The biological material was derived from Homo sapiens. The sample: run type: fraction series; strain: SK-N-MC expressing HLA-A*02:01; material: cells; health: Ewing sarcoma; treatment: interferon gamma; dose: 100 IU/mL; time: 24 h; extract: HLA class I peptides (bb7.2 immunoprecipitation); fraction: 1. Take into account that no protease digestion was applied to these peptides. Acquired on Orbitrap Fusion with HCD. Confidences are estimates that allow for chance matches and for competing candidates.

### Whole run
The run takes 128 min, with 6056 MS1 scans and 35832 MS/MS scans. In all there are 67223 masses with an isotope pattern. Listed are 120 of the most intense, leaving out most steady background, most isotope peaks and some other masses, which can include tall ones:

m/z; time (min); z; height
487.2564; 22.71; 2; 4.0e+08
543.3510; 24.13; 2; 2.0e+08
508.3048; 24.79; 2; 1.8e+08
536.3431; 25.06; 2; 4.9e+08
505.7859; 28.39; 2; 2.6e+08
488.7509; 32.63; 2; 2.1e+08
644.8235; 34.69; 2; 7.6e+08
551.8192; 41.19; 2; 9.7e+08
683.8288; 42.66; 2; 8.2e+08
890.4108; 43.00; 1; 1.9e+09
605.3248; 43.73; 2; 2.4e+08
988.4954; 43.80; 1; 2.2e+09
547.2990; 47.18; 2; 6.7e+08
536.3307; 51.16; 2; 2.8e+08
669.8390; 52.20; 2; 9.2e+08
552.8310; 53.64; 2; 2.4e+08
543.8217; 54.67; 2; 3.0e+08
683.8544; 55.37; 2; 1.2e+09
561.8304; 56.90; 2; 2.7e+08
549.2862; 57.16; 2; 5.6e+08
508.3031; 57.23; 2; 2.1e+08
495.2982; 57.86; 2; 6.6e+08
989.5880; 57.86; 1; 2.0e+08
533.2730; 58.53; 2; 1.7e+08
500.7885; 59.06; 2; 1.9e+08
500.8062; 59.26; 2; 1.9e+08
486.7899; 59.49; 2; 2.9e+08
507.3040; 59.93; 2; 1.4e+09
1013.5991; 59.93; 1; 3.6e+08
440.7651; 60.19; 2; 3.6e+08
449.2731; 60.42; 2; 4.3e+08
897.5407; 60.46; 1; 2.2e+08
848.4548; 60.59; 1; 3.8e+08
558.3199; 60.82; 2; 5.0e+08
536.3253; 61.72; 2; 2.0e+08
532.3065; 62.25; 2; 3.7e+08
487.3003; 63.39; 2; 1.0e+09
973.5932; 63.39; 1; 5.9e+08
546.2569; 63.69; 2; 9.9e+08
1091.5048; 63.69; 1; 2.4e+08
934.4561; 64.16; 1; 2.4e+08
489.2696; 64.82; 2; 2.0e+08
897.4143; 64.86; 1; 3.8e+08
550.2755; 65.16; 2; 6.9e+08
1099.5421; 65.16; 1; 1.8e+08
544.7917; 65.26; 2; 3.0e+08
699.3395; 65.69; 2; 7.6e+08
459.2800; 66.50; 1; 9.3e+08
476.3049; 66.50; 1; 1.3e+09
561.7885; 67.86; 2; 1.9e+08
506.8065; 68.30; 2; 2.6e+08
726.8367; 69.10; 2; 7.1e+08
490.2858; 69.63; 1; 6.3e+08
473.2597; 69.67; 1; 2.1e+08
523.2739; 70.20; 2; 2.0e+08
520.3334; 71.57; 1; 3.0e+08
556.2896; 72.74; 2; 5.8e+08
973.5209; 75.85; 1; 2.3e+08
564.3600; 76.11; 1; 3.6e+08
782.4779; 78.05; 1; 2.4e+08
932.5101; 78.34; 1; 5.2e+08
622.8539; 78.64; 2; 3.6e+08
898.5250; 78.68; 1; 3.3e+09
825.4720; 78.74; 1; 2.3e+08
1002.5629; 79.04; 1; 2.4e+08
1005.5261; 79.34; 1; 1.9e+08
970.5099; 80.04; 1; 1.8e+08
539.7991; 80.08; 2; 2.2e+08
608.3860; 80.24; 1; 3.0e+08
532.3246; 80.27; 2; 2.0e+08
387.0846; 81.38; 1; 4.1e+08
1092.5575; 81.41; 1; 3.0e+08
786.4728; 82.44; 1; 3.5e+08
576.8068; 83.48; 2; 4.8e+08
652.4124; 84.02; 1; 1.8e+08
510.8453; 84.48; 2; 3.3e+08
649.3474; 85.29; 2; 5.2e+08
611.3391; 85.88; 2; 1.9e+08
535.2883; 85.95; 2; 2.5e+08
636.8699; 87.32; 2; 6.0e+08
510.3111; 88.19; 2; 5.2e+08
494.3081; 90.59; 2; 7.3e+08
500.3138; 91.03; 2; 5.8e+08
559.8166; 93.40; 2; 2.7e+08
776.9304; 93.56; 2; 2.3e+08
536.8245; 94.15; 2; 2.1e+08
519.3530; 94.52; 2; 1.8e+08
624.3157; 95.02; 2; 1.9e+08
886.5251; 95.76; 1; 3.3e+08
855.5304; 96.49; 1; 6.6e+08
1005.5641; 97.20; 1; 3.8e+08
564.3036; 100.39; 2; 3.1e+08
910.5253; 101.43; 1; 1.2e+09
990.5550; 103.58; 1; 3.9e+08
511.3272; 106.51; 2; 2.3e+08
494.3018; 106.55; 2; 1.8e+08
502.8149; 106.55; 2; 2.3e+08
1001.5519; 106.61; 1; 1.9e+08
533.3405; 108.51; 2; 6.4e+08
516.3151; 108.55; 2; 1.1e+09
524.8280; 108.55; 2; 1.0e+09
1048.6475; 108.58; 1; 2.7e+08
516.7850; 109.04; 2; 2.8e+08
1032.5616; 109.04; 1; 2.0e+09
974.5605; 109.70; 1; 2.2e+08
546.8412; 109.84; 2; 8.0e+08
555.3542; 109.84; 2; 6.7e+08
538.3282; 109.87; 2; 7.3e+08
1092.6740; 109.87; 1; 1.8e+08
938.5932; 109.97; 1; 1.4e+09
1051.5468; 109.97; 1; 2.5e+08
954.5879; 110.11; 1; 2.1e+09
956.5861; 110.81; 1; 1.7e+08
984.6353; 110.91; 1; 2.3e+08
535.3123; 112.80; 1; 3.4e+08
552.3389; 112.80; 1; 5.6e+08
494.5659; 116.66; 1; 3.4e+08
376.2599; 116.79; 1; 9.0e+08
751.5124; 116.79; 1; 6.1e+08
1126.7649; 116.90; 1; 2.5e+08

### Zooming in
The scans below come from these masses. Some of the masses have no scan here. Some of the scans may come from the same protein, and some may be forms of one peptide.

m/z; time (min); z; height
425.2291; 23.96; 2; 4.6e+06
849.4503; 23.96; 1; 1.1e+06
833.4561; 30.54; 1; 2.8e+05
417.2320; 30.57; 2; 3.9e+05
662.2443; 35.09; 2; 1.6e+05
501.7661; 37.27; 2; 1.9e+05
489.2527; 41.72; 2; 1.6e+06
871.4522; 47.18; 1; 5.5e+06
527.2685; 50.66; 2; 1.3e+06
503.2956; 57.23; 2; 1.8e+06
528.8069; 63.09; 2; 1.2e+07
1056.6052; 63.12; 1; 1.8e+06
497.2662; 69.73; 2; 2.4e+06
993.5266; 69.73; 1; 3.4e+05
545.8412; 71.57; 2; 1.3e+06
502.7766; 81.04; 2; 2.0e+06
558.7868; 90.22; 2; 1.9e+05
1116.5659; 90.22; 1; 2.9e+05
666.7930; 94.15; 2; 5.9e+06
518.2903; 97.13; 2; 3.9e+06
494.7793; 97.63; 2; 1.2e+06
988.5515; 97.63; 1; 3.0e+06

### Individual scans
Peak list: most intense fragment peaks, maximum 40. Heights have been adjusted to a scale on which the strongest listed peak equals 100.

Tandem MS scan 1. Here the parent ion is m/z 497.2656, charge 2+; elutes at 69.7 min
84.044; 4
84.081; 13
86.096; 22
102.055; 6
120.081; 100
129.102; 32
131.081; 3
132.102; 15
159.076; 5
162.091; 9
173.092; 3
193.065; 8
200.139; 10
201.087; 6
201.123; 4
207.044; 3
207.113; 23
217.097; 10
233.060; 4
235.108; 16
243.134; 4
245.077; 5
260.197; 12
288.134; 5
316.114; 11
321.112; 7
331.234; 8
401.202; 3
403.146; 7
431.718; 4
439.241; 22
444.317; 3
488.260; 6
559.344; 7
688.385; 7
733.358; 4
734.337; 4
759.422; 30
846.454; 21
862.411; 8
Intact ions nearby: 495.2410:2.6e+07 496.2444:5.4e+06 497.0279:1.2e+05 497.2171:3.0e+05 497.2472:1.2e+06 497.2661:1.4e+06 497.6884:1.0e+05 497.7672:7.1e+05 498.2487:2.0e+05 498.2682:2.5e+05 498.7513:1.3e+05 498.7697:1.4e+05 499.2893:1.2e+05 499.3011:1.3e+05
Suggested sequence: FSAEDIAKI (confidence 99%)
From: DNA replication licensing factor MCM3 (MCM3, P25205)
Peak identities: imm. E-H2O = 84.044, imm. K-NH3 = 84.081, imm. L/I = 86.096, imm. E = 102.055, imm. F = 120.081, int(SA-CO) = 131.081, y1 = 132.102, int(SA) = 159.076, int(AE-CO) = 173.092, int(AK) = 200.139, int(AE) = 201.087, a2 = 207.113, b2-H2O = 217.097, b2 = 235.108, int(ED) = 245.077, y2 = 260.197, b3-H2O = 288.134, int(AED) = 316.114, y3 = 331.234, int(SAED) = 403.146, b8++ = 431.718, y4 = 444.317, parent-H2O++ = 488.260, y5 = 559.344, y6 = 688.385, b7 = 734.337, y7 = 759.422, y8 = 846.454

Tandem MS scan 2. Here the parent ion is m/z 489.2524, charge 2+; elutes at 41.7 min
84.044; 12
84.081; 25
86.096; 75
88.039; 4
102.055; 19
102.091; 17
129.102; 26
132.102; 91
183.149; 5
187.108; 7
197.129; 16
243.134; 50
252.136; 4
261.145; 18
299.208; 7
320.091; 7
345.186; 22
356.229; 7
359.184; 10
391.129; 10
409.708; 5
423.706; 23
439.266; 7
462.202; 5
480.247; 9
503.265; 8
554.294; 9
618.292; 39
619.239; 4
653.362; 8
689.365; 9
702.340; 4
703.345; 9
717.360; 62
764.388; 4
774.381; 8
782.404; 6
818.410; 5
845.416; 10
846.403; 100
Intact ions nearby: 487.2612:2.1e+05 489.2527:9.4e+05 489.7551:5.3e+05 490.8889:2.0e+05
Suggested sequence: KVAGM(ox)DVEL (confidence 99%)
From: 14-3-3 protein epsilon (YWHAE, P62258)
Peak identities: imm. E-H2O = 84.044, imm. K-NH3 = 84.081, imm. L/I = 86.096, imm. D = 88.039, imm. E = 102.055, y1 = 132.102, y2-H2O = 243.134, b5++ = 252.136, y2 = 261.145, b3 = 299.208, int(GM(ox)D) = 320.091, b4 = 356.229, b7++ = 359.184, int(AGM(ox)D) = 391.129, b8++ = 423.706, b5-CH4SO = 439.266, parent-H2O++ = 480.247, b5 = 503.265, b6-CH4SO = 554.294, b6 = 618.292, b7-CH4SO = 653.362, a7 = 689.365, b7 = 717.360, b8-CH4SO = 782.404, a8 = 818.410, b8 = 846.403

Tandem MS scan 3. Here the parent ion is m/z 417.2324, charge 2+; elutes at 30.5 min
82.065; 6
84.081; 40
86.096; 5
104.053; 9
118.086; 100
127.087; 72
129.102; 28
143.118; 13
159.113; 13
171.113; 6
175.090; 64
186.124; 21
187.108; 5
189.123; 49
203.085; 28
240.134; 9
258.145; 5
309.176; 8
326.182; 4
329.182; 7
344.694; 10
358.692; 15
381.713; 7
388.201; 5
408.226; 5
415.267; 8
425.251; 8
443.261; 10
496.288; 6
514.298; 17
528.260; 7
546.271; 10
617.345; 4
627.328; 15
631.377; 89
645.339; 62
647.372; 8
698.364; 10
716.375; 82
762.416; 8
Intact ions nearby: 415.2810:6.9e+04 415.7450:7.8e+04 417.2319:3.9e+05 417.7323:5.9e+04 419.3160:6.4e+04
Suggested sequence: AMGKGTVAV (confidence 99%)
From: Protein NEDD1 (NEDD1, Q8NHV4)
Peak identities: imm. K-NH3 = 84.081, imm. M = 104.053, y1 = 118.086, y2-H2O = 171.113, a2 = 175.090, int(GK) = 186.124, y2 = 189.123, b2 = 203.085, int(GTV-H2O) = 240.134, int(GTV) = 258.145, int(GTVA) = 329.182, b8++ = 358.692, y8++ = 381.713, b4 = 388.201, parent-H2O++ = 408.226, b6-H2O = 528.260, b6 = 546.271, a7 = 617.345, b7-H2O = 627.328, y7 = 631.377, b7 = 645.339, b8-H2O = 698.364, b8 = 716.375, y8 = 762.416

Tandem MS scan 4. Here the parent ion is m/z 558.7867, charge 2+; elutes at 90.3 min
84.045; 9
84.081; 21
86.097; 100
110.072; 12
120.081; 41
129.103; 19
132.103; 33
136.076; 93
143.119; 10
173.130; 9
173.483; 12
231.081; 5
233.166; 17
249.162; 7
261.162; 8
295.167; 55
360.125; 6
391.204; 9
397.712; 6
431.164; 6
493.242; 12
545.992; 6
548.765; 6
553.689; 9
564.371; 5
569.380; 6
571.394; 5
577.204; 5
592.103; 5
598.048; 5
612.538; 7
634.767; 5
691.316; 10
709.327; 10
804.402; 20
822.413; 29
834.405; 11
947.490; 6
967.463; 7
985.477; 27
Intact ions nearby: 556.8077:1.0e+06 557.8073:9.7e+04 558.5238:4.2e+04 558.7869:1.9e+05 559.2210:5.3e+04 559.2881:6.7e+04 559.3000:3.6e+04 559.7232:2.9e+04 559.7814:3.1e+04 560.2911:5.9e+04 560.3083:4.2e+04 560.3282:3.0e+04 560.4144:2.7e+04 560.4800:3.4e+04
Suggested sequence: FIAEM(ox)TIYI (confidence 99%)
From: ATP-dependent RNA helicase A (DHX9, Q08211)
Peak identities: imm. E-H2O = 84.045, imm. L/I = 86.097, imm. F = 120.081, y1 = 132.103, imm. Y = 136.076, a2 = 233.166, b2 = 261.162, y2 = 295.167, b6-H2O = 691.316, b6 = 709.327, b7-H2O = 804.402, b7 = 822.413, b8-H2O = 967.463, b8 = 985.477

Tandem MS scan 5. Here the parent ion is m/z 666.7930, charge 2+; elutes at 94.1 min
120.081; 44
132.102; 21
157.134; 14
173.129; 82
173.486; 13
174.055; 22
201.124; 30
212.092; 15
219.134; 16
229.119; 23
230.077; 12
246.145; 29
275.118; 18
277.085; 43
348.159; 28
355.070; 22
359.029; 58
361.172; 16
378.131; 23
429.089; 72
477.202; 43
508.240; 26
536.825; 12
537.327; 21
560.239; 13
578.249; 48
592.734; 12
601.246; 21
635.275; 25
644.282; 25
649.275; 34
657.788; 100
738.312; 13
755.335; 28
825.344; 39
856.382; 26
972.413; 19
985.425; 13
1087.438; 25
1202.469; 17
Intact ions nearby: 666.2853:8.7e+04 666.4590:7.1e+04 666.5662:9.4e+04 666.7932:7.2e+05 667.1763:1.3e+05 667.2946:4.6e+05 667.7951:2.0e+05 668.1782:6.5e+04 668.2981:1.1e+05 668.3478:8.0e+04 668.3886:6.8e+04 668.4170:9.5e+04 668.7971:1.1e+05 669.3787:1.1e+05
Suggested sequence: no confident match

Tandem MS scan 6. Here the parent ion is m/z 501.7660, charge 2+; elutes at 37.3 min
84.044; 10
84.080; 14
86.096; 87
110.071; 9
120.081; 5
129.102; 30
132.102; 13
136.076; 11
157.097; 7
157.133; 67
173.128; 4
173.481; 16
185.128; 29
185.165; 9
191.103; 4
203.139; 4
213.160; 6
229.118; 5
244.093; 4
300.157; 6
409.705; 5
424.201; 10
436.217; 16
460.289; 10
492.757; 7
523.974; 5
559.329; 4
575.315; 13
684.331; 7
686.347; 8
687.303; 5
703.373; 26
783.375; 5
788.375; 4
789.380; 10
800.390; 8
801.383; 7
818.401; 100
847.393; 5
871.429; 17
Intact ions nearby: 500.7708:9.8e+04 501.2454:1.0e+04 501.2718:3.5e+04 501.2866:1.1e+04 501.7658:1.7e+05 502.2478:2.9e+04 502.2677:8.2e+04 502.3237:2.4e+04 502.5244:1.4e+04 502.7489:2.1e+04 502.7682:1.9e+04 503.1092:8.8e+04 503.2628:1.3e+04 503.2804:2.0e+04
Suggested sequence: ALDQDRTAL (confidence 99%)
From: Arf-GAP with SH3 domain, ANK repeat and PH domain-containing protein 1 (ASAP1, Q9ULH1)
Peak identities: imm. Q-NH3 = 84.044, imm. L/I = 86.096, y1 = 132.102, a2 = 157.133, b2 = 185.128, y2 = 203.139, int(LD) = 229.118, int(DQ) = 244.093, b3 = 300.157, y7++ = 409.705, b8++ = 436.217, y4 = 460.289, parent-H2O++ = 492.757, y5 = 575.315, y6-NH3 = 686.347, y6 = 703.373, b7 = 800.390, y7 = 818.401, b8 = 871.429

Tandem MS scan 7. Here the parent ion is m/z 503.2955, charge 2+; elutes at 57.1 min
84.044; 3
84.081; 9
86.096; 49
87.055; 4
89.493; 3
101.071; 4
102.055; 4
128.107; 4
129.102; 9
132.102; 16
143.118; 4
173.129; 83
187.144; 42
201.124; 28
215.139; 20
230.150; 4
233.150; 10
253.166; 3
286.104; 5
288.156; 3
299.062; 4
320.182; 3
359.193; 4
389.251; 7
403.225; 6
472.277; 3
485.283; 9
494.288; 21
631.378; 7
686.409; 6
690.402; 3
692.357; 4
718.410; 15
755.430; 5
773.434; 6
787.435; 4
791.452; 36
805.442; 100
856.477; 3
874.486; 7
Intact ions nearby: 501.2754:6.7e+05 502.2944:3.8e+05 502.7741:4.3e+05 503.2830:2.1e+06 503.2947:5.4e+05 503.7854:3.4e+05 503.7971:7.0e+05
Suggested sequence: TLTKELSTL (confidence 99%)
From: Arf-GAP with SH3 domain, ANK repeat and PH domain-containing protein 1 (ASAP1, Q9ULH1)
Peak identities: imm. E-H2O = 84.044, imm. K-NH3 = 84.081, imm. L/I = 86.096, imm. E = 102.055, y1 = 132.102, int(LS-CO) = 173.129, a2 = 187.144, int(LS) = 201.124, b2 = 215.139, int(TK) = 230.150, y2 = 233.150, y3 = 320.182, int(TKE) = 359.193, int(LTKE) = 472.277, parent-H2O++ = 494.288, b6 = 686.409, y6 = 690.402, b7-H2O = 755.430, b7 = 773.434, y7 = 791.452, b8-H2O = 856.477, b8 = 874.486

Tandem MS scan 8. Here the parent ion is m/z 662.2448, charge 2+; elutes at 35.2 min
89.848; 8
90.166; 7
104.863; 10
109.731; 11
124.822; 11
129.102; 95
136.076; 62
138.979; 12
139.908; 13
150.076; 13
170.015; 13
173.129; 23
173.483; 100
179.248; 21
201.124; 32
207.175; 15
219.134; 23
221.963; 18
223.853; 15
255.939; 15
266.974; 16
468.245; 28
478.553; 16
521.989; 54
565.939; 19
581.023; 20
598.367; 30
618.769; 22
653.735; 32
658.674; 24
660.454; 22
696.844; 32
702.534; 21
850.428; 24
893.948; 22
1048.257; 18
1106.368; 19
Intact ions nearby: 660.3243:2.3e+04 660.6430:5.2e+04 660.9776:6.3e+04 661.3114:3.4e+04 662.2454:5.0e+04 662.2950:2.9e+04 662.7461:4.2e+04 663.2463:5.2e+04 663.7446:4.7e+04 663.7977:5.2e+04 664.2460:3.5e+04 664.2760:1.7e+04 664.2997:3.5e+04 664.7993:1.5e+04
Suggested sequence: no reliable match

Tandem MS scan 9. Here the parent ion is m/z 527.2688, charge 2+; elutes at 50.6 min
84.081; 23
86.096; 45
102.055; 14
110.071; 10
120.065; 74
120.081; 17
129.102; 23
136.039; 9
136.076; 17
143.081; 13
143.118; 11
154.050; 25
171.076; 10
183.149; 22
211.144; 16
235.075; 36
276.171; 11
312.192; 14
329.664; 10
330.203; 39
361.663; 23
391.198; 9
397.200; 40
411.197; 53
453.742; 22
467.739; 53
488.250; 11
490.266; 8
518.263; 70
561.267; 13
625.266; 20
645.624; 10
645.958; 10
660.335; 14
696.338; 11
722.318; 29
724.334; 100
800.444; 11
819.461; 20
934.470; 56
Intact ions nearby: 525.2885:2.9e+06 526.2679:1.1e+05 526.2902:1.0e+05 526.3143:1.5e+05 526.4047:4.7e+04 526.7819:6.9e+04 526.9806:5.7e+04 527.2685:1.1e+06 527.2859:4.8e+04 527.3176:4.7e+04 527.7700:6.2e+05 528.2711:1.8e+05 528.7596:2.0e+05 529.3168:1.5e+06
Suggested sequence: SM(ox)FKDVPLT (confidence 99%)
From: Fanconi anemia group I protein (FANCI, Q9NVI1)
Peak identities: imm. K-NH3 = 84.081, imm. L/I = 86.096, y1-H2O = 102.055, y1 = 120.065, imm. F = 120.081, b2-CH4SO = 171.076, int(PL-CO) = 183.149, int(PL) = 211.144, b2 = 235.075, int(FK) = 276.171, y3-H2O = 312.192, y3 = 330.203, int(FKD) = 391.198, b7++ = 411.197, b8++ = 467.739, int(FKDV) = 490.266, parent-H2O++ = 518.263, b5-CH4SO = 561.267, b5 = 625.266, b6-CH4SO = 660.335, a6 = 696.338, b6 = 724.334, y7 = 819.461, b8 = 934.470

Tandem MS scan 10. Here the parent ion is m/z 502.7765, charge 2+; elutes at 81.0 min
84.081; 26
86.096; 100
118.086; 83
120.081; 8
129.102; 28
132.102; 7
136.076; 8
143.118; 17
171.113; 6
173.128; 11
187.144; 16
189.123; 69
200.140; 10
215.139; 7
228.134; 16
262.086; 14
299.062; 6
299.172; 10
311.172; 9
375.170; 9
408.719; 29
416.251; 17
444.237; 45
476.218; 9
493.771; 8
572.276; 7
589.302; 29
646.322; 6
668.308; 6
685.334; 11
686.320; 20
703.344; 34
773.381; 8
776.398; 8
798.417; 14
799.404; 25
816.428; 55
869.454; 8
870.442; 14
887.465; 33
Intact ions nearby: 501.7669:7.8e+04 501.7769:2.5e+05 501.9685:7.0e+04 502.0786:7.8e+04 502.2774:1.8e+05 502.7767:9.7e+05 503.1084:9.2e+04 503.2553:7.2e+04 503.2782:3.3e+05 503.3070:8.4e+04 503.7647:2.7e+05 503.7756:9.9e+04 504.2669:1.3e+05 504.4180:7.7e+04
Suggested sequence: TLM(ox)NLGGLAV (confidence 99%)
From: Transgelin-2 (TAGLN2, P37802)
Peak identities: imm. L/I = 86.096, y1 = 118.086, y2-H2O = 171.113, a2 = 187.144, y2 = 189.123, int(NL-CO) = 200.140, b2 = 215.139, int(NL) = 228.134, int(M(ox)N) = 262.086, int(GGLA) = 299.172, int(LM(ox)N) = 375.170, y5 = 416.251, b4 = 476.218, parent-H2O++ = 493.771, b5-NH3 = 572.276, b5 = 589.302, b6 = 646.322, b7-H2O = 685.334, b7-NH3 = 686.320, b7 = 703.344, y8-NH3 = 773.381, b8-H2O = 798.417, b8-NH3 = 799.404, b8 = 816.428, b9-H2O = 869.454, b9-NH3 = 870.442, b9 = 887.465

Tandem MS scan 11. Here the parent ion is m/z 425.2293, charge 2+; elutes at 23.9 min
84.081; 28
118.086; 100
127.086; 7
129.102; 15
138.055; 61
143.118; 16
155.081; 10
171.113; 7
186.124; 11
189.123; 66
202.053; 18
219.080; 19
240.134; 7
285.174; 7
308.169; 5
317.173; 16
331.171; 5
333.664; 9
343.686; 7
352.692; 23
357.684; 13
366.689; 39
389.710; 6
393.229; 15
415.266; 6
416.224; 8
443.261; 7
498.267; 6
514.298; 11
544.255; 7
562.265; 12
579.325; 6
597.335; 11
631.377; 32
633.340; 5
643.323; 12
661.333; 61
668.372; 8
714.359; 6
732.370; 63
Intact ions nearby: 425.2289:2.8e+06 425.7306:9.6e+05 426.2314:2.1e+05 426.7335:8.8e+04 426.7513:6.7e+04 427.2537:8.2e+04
Compared with scan 3, the neutral mass is about 15.99 Da heavier. Recurring here: scan 3's y1, y2 and y7. Moved by the same mass, divided by the ion's charge: that scan's b2 to 219.080, b6 to 562.265, b7 to 661.333, b8 to 732.370, b8++ to 366.689.
Suggested sequence: AM(ox)GKGTVAV (confidence 99%)
From: Protein NEDD1 (NEDD1, Q8NHV4)
Peak identities: imm. K-NH3 = 84.081, y1 = 118.086, b2-CH4SO = 155.081, y2-H2O = 171.113, int(GK) = 186.124, y2 = 189.123, b2 = 219.080, b7++ = 331.171, b8-H2O++ = 357.684, b8++ = 366.689, y8++ = 389.710, parent-CH4SO++ = 393.229, parent-H2O++ = 416.224, b6-CH4SO = 498.267, b6-H2O = 544.255, b6 = 562.265, b7-CH4SO = 597.335, y7 = 631.377, a7 = 633.340, b7-H2O = 643.323, b7 = 661.333, b8-CH4SO = 668.372, b8-H2O = 714.359, b8 = 732.370

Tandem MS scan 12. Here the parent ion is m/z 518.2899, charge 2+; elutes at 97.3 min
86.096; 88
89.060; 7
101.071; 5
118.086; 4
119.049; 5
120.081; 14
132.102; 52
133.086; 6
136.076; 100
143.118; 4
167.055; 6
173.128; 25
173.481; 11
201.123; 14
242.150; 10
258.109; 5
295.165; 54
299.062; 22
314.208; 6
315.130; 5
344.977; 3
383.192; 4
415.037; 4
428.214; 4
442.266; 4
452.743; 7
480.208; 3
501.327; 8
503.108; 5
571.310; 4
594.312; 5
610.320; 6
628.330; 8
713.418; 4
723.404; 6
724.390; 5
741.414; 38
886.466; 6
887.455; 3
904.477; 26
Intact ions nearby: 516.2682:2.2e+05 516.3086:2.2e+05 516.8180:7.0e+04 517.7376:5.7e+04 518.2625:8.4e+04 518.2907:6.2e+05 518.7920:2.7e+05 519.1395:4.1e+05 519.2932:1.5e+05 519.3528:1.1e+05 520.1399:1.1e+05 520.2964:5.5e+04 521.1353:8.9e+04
Suggested sequence: SLLQEGIYL (confidence 99%)
From: Unhealthy ribosome biogenesis protein 2 homolog (URB2, Q14146)
Peak identities: imm. L/I = 86.096, imm. Q = 101.071, y1 = 132.102, imm. Y = 136.076, a2 = 173.128, b2 = 201.123, int(LQ) = 242.150, int(QE) = 258.109, y2 = 295.165, b3 = 314.208, int(QEG) = 315.130, int(LQEG) = 428.214, b4 = 442.266, b5 = 571.310, y5 = 594.312, b6-H2O = 610.320, b6 = 628.330, a7 = 713.418, b7-H2O = 723.404, b7-NH3 = 724.390, b7 = 741.414, b8-H2O = 886.466, b8-NH3 = 887.455, b8 = 904.477

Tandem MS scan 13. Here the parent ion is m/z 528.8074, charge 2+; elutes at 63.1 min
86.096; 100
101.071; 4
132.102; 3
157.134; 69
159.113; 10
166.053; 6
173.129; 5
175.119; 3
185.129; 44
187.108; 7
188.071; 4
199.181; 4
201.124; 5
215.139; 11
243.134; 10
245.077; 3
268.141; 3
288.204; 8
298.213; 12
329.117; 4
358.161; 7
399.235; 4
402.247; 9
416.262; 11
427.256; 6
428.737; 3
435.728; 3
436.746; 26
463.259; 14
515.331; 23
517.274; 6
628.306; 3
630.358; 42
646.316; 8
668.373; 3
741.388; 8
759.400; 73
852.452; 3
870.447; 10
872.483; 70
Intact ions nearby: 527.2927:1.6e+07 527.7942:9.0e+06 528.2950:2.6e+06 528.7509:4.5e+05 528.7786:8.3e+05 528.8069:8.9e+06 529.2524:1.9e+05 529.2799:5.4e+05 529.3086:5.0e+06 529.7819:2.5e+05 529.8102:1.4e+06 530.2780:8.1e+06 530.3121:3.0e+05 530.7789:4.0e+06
Suggested sequence: AIIEDVQRL (confidence 99%)
From: Arf-GAP with SH3 domain, ANK repeat and PH domain-containing protein 1 (ASAP1, Q9ULH1)
Peak identities: imm. L/I = 86.096, imm. Q = 101.071, y1 = 132.102, a2 = 157.134, b2 = 185.129, int(IE-CO) = 215.139, int(IE) = 243.134, int(ED) = 245.077, y2 = 288.204, b3 = 298.213, int(IED) = 358.161, y3-NH3 = 399.235, y3 = 416.262, b4 = 427.256, y7++ = 436.746, b8++ = 463.259, y4 = 515.331, y5 = 630.358, y6-H2O = 741.388, y6 = 759.400, y7 = 872.483

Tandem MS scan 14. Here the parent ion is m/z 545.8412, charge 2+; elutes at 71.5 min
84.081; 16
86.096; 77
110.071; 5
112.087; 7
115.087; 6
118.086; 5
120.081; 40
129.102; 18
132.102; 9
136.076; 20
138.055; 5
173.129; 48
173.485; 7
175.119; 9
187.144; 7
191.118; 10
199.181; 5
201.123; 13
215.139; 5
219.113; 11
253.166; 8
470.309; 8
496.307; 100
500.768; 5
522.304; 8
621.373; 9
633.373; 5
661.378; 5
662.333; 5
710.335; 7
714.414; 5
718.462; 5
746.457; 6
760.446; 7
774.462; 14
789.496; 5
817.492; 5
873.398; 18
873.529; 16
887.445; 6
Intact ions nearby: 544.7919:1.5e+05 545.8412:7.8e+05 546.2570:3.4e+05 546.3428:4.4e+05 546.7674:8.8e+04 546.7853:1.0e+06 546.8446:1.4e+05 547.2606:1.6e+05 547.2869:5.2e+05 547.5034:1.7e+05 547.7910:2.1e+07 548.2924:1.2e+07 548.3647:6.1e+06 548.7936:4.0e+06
Suggested sequence: SILRYLARV (confidence 98%)
From: Bifunctional glutamate/proline--tRNA ligase (EPRS1, P07814)
Peak identities: imm. L/I = 86.096, imm. R-NH3 = 112.087, y1 = 118.086, imm. Y = 136.076, a2 = 173.129, b2 = 201.123, b4 = 470.309, y5 = 621.373, b5 = 633.373, a6 = 718.462, b6 = 746.457, y6-NH3 = 760.446, a7 = 789.496, b7 = 817.492, y7-NH3 = 873.529

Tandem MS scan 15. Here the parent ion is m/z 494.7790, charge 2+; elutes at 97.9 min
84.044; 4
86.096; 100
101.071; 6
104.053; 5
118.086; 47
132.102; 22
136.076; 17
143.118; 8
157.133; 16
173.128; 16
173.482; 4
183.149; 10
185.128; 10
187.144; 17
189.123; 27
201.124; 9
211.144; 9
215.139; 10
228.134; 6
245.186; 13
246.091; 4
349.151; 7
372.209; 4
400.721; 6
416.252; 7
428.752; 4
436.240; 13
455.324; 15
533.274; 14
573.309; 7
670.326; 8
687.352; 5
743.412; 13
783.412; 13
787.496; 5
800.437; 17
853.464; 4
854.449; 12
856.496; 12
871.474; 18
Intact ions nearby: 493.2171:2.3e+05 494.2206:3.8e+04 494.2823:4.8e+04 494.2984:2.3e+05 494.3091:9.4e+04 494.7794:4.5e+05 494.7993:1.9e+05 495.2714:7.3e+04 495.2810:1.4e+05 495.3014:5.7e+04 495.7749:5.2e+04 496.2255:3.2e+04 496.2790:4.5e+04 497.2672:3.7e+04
Against scan 10, the neutral mass is about 16.00 Da lighter. Shared peaks include that scan's b2, y1, y2 and y5. Shifted by that mass: scan 10's b5 to 573.309, b7 to 687.352, b8 to 800.437, b9 to 871.474.
Suggested sequence: TLMNLGGLAV (confidence 99%)
From: Transgelin-2 (TAGLN2, P37802)
Peak identities: imm. L/I = 86.096, imm. M = 104.053, y1 = 118.086, a2 = 187.144, y2 = 189.123, b2 = 215.139, int(NL) = 228.134, int(MN) = 246.091, y5 = 416.252, b5 = 573.309, b7-NH3 = 670.326, b7 = 687.352, b8-NH3 = 783.412, b8 = 800.437, b9-H2O = 853.464, b9-NH3 = 854.449, b9 = 871.474
Further peaks fit a co-eluting peptide: ALYGQPLLL [z=2] - y1 = 132.102, b2 = 185.128, y2 = 245.186, y4 = 455.324, b5 = 533.274, b7 = 743.412, b8 = 856.496

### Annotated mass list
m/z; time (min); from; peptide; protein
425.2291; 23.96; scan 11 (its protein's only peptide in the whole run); AM(ox)GKGTVAV; NEDD1 (rests on one peptide)
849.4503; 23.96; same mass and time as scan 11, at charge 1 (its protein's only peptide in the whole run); AM(ox)GKGTVAV; NEDD1 (rests on one peptide)
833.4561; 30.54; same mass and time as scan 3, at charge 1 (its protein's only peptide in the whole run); AMGKGTVAV; NEDD1 (rests on one peptide)
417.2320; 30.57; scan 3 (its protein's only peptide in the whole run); AMGKGTVAV; NEDD1 (rests on one peptide)
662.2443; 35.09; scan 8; unlabelled; -
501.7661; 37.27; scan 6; ALDQDRTAL; ASAP1
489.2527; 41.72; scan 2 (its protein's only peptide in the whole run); KVAGM(ox)DVEL; YWHAE (rests on one peptide)
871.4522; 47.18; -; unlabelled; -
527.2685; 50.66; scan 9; SM(ox)FKDVPLT; FANCI
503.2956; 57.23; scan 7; TLTKELSTL; ASAP1
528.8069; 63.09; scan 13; AIIEDVQRL; ASAP1
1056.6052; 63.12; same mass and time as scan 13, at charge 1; AIIEDVQRL; ASAP1
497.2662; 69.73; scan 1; FSAEDIAKI; MCM3
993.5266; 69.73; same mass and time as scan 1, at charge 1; FSAEDIAKI; MCM3
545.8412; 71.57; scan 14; SILRYLARV; EPRS1
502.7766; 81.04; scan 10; TLM(ox)NLGGLAV; TAGLN2
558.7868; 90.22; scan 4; FIAEM(ox)TIYI; DHX9
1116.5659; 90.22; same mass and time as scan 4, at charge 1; FIAEM(ox)TIYI; DHX9
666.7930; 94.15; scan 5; unlabelled; -
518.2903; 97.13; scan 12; SLLQEGIYL; URB2
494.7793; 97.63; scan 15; TLMNLGGLAV; TAGLN2
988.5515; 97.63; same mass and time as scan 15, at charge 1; TLMNLGGLAV; TAGLN2

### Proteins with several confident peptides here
- Scans 6, 7 and 13: 3 peptides of Arf-GAP with SH3 domain, ANK repeat and PH domain-containing protein 1 (ASAP1, Q9ULH1). These scans cover residues 63-71, 123-131 and 440-448 of its 1129 residues.